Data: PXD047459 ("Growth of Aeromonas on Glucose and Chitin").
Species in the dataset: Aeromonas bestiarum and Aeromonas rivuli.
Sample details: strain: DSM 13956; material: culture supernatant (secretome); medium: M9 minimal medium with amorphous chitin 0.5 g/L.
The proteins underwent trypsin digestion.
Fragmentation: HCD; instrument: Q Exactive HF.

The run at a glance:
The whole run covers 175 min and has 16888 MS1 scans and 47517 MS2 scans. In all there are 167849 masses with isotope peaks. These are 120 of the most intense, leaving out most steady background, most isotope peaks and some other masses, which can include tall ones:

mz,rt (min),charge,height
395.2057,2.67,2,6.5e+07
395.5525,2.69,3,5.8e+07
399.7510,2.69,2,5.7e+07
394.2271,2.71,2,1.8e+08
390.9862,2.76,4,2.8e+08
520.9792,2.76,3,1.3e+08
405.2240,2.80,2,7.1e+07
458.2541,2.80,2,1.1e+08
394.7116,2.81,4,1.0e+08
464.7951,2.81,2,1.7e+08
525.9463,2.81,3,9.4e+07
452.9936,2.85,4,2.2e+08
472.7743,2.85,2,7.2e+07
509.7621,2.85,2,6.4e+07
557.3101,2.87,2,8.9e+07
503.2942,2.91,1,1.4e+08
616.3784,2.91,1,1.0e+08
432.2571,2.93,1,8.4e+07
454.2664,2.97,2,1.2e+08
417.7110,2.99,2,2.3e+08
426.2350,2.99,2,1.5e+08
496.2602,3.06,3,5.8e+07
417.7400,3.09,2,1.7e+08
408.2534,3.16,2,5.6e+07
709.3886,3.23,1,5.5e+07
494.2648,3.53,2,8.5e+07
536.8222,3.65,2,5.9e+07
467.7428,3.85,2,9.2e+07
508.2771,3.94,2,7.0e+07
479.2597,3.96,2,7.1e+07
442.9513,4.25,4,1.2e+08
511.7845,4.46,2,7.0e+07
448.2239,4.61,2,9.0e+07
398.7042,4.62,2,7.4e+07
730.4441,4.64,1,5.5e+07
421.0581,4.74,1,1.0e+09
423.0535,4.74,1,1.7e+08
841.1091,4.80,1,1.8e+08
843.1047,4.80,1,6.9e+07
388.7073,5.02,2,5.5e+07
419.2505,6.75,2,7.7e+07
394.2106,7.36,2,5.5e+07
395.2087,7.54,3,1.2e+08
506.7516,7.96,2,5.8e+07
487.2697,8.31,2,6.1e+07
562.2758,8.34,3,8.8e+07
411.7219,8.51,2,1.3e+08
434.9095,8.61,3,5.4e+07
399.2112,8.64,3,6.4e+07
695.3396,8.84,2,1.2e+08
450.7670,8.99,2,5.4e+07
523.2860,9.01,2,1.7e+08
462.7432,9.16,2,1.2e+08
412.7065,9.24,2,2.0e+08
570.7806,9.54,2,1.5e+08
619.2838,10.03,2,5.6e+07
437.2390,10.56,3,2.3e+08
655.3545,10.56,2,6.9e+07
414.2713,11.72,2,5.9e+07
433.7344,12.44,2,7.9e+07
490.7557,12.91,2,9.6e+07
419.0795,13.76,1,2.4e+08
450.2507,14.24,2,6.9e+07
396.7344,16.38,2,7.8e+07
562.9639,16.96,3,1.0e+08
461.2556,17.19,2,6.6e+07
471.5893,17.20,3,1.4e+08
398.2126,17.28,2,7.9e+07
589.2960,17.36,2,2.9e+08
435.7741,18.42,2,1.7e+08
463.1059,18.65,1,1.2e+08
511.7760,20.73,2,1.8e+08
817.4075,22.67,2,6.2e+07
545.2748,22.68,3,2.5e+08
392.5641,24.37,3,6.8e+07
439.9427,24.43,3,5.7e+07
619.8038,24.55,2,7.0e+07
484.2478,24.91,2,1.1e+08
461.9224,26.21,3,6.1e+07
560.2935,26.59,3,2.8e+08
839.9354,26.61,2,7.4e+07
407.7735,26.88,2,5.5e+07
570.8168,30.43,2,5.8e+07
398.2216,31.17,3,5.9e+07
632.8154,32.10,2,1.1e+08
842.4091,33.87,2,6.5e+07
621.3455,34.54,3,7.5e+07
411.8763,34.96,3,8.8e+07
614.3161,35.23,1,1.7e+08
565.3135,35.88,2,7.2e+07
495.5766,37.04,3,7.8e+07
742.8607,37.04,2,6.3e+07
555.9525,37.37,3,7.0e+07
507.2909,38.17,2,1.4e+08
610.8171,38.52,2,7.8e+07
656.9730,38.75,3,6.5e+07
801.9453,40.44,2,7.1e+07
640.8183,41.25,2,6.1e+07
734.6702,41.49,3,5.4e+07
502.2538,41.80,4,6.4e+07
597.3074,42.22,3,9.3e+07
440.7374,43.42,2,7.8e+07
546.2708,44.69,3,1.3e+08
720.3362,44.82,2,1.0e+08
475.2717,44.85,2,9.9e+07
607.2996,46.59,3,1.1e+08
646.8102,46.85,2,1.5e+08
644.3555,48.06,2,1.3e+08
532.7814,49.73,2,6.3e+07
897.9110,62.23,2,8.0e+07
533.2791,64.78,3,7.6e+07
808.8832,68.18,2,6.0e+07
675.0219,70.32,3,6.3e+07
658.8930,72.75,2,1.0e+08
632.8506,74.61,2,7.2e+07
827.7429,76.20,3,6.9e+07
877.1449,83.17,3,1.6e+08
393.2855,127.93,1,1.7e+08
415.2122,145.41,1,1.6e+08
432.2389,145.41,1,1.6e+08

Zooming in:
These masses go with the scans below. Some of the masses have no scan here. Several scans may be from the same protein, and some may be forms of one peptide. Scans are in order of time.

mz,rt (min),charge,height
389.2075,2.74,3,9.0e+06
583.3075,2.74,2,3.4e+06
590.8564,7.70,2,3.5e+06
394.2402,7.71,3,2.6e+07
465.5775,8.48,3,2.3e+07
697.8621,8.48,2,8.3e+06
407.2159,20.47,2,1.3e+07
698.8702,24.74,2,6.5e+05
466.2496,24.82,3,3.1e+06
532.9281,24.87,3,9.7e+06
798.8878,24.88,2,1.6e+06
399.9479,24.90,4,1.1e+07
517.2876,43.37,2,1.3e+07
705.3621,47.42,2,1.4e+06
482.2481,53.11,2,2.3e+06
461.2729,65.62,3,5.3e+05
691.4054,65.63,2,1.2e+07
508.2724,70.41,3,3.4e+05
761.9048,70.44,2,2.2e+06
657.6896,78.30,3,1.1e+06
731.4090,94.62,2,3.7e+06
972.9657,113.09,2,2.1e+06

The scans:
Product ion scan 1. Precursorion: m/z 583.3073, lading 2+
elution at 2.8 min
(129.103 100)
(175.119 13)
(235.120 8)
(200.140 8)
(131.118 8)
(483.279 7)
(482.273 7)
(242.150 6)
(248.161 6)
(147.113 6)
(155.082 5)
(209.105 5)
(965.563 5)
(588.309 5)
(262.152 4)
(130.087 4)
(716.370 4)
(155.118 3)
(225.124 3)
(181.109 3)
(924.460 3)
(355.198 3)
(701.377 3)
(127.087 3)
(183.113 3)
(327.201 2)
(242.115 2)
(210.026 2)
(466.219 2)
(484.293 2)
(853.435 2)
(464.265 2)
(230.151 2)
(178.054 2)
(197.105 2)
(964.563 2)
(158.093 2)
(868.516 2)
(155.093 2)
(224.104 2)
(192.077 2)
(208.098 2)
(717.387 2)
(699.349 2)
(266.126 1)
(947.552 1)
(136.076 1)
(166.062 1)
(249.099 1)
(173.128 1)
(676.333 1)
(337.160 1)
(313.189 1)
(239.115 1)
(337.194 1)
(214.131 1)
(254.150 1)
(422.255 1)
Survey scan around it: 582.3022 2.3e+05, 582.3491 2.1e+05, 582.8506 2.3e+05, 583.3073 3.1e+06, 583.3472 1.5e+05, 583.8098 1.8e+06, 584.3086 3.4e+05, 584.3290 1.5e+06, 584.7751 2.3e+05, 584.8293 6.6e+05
Candidates:
#1 LQAHQGNLER | 0.90
From: ATP-dependent protease subunit HslV (hslV, A0AAP4JE04, Aeromonas bestiarum)
Fragment ions: y1-NH3 158.093, y1 175.119, b2-NH3 225.124, b2 242.150, b3 313.189, y5 588.309, y6-NH3 699.349, y6 716.370, y7 853.435, y8 924.460

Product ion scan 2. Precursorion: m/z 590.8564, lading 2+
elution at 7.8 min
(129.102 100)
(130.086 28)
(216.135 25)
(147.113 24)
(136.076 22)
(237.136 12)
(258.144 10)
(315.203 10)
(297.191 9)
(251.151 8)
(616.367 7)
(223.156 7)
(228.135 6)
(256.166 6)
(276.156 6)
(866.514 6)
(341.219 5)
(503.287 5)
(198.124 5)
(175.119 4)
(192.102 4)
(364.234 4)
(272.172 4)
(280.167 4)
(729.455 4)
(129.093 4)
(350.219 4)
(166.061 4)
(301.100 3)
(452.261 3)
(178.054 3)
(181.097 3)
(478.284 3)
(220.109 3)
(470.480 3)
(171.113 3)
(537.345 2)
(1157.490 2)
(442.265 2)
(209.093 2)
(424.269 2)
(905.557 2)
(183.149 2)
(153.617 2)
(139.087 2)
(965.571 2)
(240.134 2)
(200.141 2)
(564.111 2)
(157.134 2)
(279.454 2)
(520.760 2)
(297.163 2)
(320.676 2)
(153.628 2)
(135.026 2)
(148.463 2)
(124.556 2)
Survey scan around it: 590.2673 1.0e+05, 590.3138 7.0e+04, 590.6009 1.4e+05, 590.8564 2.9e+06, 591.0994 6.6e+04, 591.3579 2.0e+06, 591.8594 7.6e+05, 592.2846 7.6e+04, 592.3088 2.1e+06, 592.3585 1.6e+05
Candidates:
#1 SKVHIINLEK | 0.99
From: Small ribosomal subunit protein uS2 (rpsB, A0AAP4J9K8, Aeromonas bestiarum)
Fragment ions: y1-H2O 129.102, y1-NH3 130.086, y1 147.113, b2-H2O 198.124, b2 216.135, y2-H2O 258.144, y2 276.156, b3-H2O 297.191, b3 315.203, int(IIN) 341.219, int(VHI) 350.219, int(HII) 364.234, a4 424.269, b4 452.261, y4 503.287, y5 616.367, y6 729.455, y7 866.514, b8 905.557, y8 965.571

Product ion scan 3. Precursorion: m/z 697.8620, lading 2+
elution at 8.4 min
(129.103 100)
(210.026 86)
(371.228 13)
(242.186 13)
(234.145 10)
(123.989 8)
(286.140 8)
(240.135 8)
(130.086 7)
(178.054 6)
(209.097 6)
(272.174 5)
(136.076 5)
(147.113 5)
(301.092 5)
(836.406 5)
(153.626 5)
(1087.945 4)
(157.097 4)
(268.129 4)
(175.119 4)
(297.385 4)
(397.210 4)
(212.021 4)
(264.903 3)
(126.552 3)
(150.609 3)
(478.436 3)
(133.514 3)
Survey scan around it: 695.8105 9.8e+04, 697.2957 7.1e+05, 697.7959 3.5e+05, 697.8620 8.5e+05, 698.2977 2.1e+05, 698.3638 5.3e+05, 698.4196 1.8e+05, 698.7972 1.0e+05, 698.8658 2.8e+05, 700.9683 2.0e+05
Candidates:
#1 LKEPENSSLYSK | 0.45
#2 LKEPENSSIYSK | 0.45
The I/L forms fit the peaks equally well.
From: PrkA family serine protein kinase (OB935_08095, A0AAP4JDU4, Aeromonas bestiarum)
Fragment ions under the best match: y1-H2O 129.103, y1-NH3 130.086, imm Y 136.076, y1 147.113, y2 234.145, b2 242.186, b3 371.228, y3 397.210

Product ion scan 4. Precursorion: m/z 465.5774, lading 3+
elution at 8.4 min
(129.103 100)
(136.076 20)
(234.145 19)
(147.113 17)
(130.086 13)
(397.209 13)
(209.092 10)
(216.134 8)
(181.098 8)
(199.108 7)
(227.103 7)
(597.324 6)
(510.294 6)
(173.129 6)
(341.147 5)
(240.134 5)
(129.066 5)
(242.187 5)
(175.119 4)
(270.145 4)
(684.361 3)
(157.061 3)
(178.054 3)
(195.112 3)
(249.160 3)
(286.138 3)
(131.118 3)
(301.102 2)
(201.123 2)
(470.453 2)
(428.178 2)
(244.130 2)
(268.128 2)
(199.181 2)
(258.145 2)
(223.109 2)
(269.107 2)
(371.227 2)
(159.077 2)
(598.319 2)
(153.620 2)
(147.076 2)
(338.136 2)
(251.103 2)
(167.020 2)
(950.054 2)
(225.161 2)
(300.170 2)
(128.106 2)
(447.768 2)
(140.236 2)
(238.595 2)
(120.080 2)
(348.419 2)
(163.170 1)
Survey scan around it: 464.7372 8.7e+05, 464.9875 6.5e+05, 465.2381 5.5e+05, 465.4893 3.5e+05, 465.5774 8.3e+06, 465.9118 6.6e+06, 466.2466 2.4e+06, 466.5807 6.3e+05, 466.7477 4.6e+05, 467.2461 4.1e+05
Candidates:
#1 LKEPENSSLYSK | 0.50
#2 LKEPENSSIYSK | 0.50
The I/L forms fit the peaks equally well.
From: PrkA family serine protein kinase (OB935_08095, A0AAP4JDU4, Aeromonas bestiarum)
Fragment ions under the best match: y1-H2O 129.103, y1-NH3 130.086, imm Y 136.076, y1 147.113, y3++ 199.108, y2-H2O 216.134, b2-NH3 225.161, y2 234.145, b2 242.187, int(PEN) 341.147, b3 371.227, y3 397.209, int(PENS) 428.178, y4 510.294, b5 597.324, y6 684.361

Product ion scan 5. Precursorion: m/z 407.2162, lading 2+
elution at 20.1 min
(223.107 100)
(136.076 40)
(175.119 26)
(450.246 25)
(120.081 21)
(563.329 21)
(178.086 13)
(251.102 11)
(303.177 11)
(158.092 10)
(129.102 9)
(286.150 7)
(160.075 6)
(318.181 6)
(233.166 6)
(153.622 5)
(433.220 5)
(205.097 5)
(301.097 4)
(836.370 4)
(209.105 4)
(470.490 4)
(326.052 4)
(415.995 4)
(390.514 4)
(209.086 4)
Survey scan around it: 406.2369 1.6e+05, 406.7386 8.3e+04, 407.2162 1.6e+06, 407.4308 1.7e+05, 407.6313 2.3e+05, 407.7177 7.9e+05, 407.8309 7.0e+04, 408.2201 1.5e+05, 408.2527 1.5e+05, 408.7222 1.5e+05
Candidates:
#1 SYIFGAR | 0.75
From: Small ribosomal subunit protein uS2 (rpsB, A0AAP4J9K8, Aeromonas bestiarum), if the peptide is right
Fragment ions: imm F 120.081, imm Y 136.076, y1-NH3 158.092, y1 175.119, int(FG) 205.097, a2 223.107, b2 251.102, y3-NH3 286.150, y3 303.177, int(IFG) 318.181, y4-NH3 433.220, y4 450.246, y5 563.329

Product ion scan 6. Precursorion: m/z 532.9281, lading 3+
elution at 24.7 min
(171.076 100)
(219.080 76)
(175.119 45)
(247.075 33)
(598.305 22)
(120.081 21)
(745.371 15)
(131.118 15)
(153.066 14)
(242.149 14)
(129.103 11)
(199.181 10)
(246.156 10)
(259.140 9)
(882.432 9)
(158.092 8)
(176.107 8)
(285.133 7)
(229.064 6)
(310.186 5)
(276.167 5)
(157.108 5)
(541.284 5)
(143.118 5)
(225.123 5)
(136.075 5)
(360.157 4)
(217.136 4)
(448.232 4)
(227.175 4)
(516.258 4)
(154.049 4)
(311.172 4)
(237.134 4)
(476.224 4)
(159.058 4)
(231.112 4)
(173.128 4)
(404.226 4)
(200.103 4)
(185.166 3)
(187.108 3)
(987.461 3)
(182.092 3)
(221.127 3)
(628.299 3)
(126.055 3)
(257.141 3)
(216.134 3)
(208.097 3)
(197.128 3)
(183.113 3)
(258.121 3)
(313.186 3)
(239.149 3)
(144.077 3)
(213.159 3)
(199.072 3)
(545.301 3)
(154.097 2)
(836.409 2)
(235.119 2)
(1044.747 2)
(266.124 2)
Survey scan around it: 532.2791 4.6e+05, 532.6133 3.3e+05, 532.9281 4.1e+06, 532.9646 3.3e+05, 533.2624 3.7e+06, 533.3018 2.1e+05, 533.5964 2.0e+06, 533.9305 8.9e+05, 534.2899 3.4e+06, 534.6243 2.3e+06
Candidates:
#1 DMLQAGVHFGHQTR | 0.99
From: Small ribosomal subunit protein uS2 (rpsB, A0AAP4J9K8, Aeromonas bestiarum)
Fragment ions: imm F 120.081, y1-H2O 157.108, y1-NH3 158.092, y1 175.119, int(QA) 200.103, a2 219.080, b2-H2O 229.064, int(VH) 237.134, int(LQ) 242.149, b2 247.075, int(HF-CO) 257.141, y2-NH3 259.140, int(HQ) 266.124, y2 276.167, int(HF) 285.133, int(LQA) 313.186, b3 360.157, y3 404.226, y4 541.284, y5 598.305, y6 745.371, y7 882.432

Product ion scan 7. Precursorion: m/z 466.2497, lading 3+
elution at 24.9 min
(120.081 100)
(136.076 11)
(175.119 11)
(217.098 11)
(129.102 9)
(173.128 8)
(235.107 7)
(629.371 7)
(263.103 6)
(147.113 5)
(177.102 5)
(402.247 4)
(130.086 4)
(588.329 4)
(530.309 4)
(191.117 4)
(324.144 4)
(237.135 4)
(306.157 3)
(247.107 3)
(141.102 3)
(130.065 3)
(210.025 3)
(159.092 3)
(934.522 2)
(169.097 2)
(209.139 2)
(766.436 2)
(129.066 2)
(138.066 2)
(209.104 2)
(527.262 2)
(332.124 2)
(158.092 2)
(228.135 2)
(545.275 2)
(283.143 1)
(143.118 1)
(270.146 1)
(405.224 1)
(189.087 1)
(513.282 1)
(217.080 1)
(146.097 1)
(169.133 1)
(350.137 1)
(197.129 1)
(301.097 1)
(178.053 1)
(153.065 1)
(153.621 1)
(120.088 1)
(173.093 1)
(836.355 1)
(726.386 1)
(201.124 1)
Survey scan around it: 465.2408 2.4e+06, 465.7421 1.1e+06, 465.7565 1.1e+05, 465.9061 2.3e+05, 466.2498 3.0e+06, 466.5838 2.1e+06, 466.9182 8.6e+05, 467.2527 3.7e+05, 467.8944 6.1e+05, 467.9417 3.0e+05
Candidates:
#1 FDSLPAHVQGAVR | 0.99
From: Superoxide dismutase (OB935_12760, A0ABT7Q039, Aeromonas bestiarum)
Fragment ions: imm F 120.081, int(GA) 129.066, int(PA-CO) 141.102, y1-NH3 158.092, int(PA) 169.097, int(SL-CO) 173.128, y1 175.119, int(SL) 201.124, int(AH) 209.104, int(HV-CO) 209.139, int(VQ) 228.135, a2 235.107, int(HV) 237.135, b2 263.103, int(PAH) 306.157, b3-H2O 332.124, b3 350.137, y4 402.247, int(PAHV) 405.224, y5-NH3 513.282, y5 530.309, y6 629.371, y7 766.436, y9 934.522

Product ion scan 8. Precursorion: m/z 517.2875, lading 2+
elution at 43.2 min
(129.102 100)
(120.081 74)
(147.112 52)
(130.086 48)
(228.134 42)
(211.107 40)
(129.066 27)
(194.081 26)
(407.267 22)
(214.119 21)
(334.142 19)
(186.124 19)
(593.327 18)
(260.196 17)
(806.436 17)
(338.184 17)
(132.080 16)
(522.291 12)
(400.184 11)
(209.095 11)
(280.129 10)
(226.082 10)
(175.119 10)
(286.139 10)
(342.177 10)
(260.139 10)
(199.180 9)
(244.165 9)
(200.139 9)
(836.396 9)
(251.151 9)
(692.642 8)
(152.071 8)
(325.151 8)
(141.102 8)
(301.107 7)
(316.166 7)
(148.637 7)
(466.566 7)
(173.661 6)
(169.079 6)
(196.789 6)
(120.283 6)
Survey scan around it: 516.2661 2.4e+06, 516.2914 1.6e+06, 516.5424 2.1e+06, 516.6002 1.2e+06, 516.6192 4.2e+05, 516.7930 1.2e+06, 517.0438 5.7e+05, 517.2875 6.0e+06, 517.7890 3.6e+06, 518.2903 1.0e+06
Candidates:
#1 VQNVADFLK | 0.99
From: Polyribonucleotide nucleotidyltransferase (pnp, A0AAW7HTZ1, Aeromonas bestiarum)
Fragment ions: imm F 120.081, y1-H2O 129.102, y1-NH3 130.086, y1 147.112, int(NV-CO) 186.124, a2 200.139, b2-NH3 211.107, int(NV) 214.119, b2 228.134, y2 260.196, int(VAD) 286.139, b3-NH3 325.151, int(ADF) 334.142, y6-NH3++ 338.184, b3 342.177, int(NVAD) 400.184, y3 407.267, y4 522.291, y5 593.327, y7 806.436

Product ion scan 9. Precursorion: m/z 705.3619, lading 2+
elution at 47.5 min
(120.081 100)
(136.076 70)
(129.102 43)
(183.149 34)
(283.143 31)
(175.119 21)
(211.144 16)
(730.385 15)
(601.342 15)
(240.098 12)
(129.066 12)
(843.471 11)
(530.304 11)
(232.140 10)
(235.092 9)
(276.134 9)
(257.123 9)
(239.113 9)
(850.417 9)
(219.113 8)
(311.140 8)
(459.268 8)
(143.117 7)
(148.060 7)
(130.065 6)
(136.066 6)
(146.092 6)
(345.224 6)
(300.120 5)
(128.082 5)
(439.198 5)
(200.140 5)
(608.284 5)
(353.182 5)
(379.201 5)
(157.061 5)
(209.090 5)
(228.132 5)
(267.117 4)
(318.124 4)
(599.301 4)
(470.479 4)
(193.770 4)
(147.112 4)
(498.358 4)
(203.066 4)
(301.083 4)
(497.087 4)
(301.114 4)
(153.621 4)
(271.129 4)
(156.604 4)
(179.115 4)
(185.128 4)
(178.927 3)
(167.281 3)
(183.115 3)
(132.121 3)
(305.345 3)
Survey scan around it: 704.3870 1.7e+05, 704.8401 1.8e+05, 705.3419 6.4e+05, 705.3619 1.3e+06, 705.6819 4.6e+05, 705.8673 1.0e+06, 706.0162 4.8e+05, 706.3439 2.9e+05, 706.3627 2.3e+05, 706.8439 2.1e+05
Candidates:
#1 YFQQLEAANIGR | 0.99
From: Glucosamine-6-phosphate deaminase (nagB, A0AAW7HXP8, Aeromonas bestiarum)
Fragment ions: imm F 120.081, imm Y 136.076, y1 175.119, int(NI-CO) 200.140, int(NI) 228.132, y2 232.140, int(QQ) 257.123, int(FQ) 276.134, a2 283.143, b2 311.140, y3 345.224, b3 439.198, y4 459.268, y5 530.304, y6 601.342, y7 730.385, y8 843.471

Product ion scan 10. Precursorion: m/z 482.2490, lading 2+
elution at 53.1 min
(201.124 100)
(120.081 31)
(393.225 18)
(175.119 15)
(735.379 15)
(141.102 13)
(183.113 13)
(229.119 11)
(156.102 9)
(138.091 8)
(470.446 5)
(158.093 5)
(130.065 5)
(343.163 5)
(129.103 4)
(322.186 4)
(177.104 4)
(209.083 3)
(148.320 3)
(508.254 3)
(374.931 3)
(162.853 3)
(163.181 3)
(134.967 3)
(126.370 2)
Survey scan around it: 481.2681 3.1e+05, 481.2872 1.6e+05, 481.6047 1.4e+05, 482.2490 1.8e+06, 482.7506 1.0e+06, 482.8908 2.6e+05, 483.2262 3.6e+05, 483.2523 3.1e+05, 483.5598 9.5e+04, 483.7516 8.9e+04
Candidates:
#1 DLGGLDAFR | 0.99
From: Superoxide dismutase (OB935_12760, A0ABT7Q039, Aeromonas bestiarum)
Fragment ions: imm F 120.081, y1-NH3 158.093, y1 175.119, a2 201.124, b2 229.119, y2 322.186, b4 343.163, y3 393.225, y4 508.254, y7 735.379

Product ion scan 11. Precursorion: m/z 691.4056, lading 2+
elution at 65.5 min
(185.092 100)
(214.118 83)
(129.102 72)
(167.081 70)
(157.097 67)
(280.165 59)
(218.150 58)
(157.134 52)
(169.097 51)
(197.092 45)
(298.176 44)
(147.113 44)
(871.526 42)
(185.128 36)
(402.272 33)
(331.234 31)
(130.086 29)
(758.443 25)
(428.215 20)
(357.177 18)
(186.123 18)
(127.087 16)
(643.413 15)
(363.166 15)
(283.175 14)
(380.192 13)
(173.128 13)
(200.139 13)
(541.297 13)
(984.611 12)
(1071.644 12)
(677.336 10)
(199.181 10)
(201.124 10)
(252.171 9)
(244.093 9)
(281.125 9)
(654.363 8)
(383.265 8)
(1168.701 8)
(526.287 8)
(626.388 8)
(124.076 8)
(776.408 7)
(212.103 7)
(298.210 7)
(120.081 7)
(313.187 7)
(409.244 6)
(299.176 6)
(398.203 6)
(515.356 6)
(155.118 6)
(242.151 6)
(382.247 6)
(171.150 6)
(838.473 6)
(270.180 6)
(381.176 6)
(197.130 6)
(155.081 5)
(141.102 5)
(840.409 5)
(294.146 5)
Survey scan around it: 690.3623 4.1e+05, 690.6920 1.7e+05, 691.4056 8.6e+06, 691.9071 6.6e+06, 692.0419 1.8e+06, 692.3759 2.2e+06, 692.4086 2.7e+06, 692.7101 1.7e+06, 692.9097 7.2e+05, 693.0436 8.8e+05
Candidates:
#1 VNPSILDQIAIAK | 0.99
From: PrkA family serine protein kinase (OB935_08095, A0AAP4JDU4, Aeromonas bestiarum)
Fragment ions: y1-H2O 129.102, y1-NH3 130.086, y1 147.113, a2 186.123, b2-NH3 197.092, y2-H2O 200.139, y2-NH3 201.124, b2 214.118, y2 218.150, int(PSI-H2O) 280.165, a3 283.175, b3-NH3 294.146, int(PSI) 298.176, int(IAI) 298.210, int(QIA) 313.187, y3 331.234, int(LDQ) 357.177, b4-H2O 380.192, b4-NH3 381.176, b4 398.203, y4 402.272, int(DQIA) 428.215, y5 515.356, int(PSILD) 526.287, y6-NH3 626.388, y6 643.413, y7 758.443, y8 871.526, y9 984.611, y10 1071.644, y11 1168.701

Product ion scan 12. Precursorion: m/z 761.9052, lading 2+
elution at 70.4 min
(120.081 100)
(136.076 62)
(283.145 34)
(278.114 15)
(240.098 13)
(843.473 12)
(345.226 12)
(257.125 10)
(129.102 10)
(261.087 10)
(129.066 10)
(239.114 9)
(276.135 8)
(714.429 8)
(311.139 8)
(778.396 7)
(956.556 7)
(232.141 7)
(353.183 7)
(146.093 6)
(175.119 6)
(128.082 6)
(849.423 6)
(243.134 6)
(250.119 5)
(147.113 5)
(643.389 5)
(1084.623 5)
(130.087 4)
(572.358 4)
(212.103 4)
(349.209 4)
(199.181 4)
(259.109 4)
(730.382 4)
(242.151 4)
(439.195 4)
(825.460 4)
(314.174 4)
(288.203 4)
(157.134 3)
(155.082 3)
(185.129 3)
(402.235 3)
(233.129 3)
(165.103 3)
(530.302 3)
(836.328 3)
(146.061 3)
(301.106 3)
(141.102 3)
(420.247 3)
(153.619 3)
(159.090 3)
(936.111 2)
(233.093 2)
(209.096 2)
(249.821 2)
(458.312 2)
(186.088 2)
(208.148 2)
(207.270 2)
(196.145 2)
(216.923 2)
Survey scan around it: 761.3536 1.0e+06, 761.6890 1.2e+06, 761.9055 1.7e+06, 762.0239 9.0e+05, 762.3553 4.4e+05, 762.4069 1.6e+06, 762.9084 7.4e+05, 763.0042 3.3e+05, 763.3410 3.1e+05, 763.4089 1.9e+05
Relative to scan 9, this peptide measures about 113.09 Da heavier. Recurring here: scan 9's b2 and b3. Moved by the same mass: scan 9's y1 to 288.203 (y2 here), y2 to 345.226 (y3 here), y3 to 458.312 (y4 here), y4 to 572.358 (y5 here), y5 to 643.389 (y6 here).
Candidates:
#1 YFQQLEAANIGRL | 0.99
From: Glucosamine-6-phosphate deaminase (nagB, A0AAW7HXP8, Aeromonas bestiarum)
Fragment ions: imm F 120.081, imm Y 136.076, int(AN) 186.088, int(QL) 242.151, int(LE) 243.134, int(QQ) 257.125, int(FQ) 276.135, a2 283.145, y2 288.203, b2 311.139, int(LEA) 314.174, y3 345.226, y7-NH3++ 349.209, b3 439.195, y4 458.312, y5 572.358, y6 643.389, y7 714.429, y8-H2O 825.460, y8 843.473, y9 956.556, y10 1084.623

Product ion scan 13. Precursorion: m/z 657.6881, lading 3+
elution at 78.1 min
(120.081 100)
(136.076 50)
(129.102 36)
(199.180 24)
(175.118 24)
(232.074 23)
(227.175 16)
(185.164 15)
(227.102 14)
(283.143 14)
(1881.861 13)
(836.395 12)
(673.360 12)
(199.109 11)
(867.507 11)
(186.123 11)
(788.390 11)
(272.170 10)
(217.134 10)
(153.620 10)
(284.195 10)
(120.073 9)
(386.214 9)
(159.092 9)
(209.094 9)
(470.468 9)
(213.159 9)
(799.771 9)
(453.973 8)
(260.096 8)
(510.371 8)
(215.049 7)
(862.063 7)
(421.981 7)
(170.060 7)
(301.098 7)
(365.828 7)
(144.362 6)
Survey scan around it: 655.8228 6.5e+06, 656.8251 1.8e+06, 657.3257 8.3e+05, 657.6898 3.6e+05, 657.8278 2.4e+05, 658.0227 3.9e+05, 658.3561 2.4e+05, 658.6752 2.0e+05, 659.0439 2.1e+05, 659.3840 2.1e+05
Candidates:
#1 LLVAIGEPEM(+15.99)IDTSVNPR as its M+1 isotope | 0.85
From: PrkA family serine protein kinase (OB935_08095, A0AAP4JDU4, Aeromonas bestiarum)
Fragment ions: y1 175.118, a2 199.180, b2 227.175, y2 272.170, y3 386.214, y6 673.360, y7 788.390

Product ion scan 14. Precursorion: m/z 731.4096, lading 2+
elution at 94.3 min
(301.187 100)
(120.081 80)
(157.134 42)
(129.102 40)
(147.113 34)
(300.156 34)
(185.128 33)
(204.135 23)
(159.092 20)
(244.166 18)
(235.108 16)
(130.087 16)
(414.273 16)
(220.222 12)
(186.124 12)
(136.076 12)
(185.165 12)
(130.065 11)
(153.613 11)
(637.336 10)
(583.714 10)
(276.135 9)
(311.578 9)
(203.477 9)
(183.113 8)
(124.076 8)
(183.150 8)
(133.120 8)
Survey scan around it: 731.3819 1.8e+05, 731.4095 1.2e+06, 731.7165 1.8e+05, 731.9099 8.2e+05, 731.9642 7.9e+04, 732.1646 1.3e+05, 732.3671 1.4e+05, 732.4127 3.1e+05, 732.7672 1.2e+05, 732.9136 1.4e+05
Candidates:
#1 LADFGAFVNILPGK | 0.90
From: Polyribonucleotide nucleotidyltransferase (pnp, A0AAW7HTZ1, Aeromonas bestiarum)
Fragment ions: imm F 120.081, y1-H2O 129.102, y1-NH3 130.087, y1 147.113, a2 157.134, b2 185.128, y2-H2O 186.124, y2 204.135, int(FGA) 276.135, b3 300.156, y3 301.187, y4 414.273

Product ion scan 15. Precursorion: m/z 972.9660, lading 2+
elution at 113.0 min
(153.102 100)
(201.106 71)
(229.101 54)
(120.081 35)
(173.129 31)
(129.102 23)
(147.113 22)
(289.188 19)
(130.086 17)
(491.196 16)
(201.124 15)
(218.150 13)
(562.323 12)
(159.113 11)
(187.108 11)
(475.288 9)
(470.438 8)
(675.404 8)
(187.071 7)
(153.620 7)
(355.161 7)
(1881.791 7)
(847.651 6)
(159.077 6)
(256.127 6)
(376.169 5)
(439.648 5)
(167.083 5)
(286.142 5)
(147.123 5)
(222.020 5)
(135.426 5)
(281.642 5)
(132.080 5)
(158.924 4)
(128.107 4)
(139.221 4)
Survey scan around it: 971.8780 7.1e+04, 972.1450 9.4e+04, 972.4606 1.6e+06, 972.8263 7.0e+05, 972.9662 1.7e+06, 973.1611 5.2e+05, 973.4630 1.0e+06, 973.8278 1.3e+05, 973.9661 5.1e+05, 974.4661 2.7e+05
Candidates:
#1 TVPMFDDAMNFISSVAAK as its M+1 isotope | 0.90
From: Small ribosomal subunit protein uS2 (rpsB, A0AAP4J9K8, Aeromonas bestiarum)
Fragment ions: imm F 120.081, y1-H2O 129.102, y1-NH3 130.086, y1 147.113, a2 173.129, b2 201.124, y2 218.150, y3 289.188, int(PMF) 376.169, y5 475.288, int(PMFD) 491.196, y6 562.323, y7 675.404

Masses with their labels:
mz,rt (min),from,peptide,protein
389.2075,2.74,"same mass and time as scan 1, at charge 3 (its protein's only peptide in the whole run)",LQAHQGNLER,hslV (rests on one peptide)
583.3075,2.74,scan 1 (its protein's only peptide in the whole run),LQAHQGNLER,hslV (rests on one peptide)
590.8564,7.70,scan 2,SKVHIINLEK,rpsB
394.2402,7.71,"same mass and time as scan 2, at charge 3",SKVHIINLEK,rpsB
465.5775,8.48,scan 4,LKEPENSSLYSK (I or L uncertain),PrkA family serine protein kinase (A0AAP4JDU4)
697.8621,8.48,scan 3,LKEPENSSLYSK (I or L uncertain),PrkA family serine protein kinase (A0AAP4JDU4)
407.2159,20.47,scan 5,SYIFGAR (uncertain),"rpsB, if the peptide is right"
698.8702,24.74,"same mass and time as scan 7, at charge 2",FDSLPAHVQGAVR,Superoxide dismutase (A0ABT7Q039)
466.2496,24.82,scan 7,FDSLPAHVQGAVR,Superoxide dismutase (A0ABT7Q039)
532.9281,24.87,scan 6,DMLQAGVHFGHQTR,rpsB
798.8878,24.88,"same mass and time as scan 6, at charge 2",DMLQAGVHFGHQTR,rpsB
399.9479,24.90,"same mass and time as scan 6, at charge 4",DMLQAGVHFGHQTR,rpsB
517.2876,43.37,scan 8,VQNVADFLK,pnp
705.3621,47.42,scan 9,YFQQLEAANIGR,nagB
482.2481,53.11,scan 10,DLGGLDAFR,Superoxide dismutase (A0ABT7Q039)
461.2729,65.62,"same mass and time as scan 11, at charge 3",VNPSILDQIAIAK,PrkA family serine protein kinase (A0AAP4JDU4)
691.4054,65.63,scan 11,VNPSILDQIAIAK,PrkA family serine protein kinase (A0AAP4JDU4)
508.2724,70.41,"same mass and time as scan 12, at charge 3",YFQQLEAANIGRL,nagB
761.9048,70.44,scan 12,YFQQLEAANIGRL,nagB
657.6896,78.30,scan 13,LLVAIGEPEM(+15.99)IDTSVNPR as its M+1 isotope,PrkA family serine protein kinase (A0AAP4JDU4)
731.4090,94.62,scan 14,LADFGAFVNILPGK,pnp
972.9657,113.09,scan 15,TVPMFDDAMNFISSVAAK as its M+1 isotope,rpsB

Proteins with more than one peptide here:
- Scans 2, 6 and 15: 3 peptides of Small ribosomal subunit protein uS2 (rpsB, A0AAP4J9K8, Aeromonas bestiarum). These scans cover residues 8-21 and 36-63 of its 242 residues. Scan 5 may belong here too.
- Scans 3, 4, 11 and 13: 3 peptides of PrkA family serine protein kinase (OB935_08095, A0AAP4JDU4, Aeromonas bestiarum). These scans cover residues 42-59, 195-207 and 369-380 of its 640 residues.
- Scans 7 and 10: 2 peptides of Superoxide dismutase (OB935_12760, A0ABT7Q039, Aeromonas bestiarum). These scans cover residues 61-73 and 108-116 of its 204 residues.
- Scans 8 and 14: 2 peptides of Polyribonucleotide nucleotidyltransferase (pnp, A0AAW7HTZ1, Aeromonas bestiarum). These scans cover residues 631-644 and 658-666 of its 713 residues.
- Scans 9 and 12: 2 peptides of Glucosamine-6-phosphate deaminase (nagB, A0AAW7HXP8, Aeromonas bestiarum). These scans cover residues 254-266 of its 266 residues.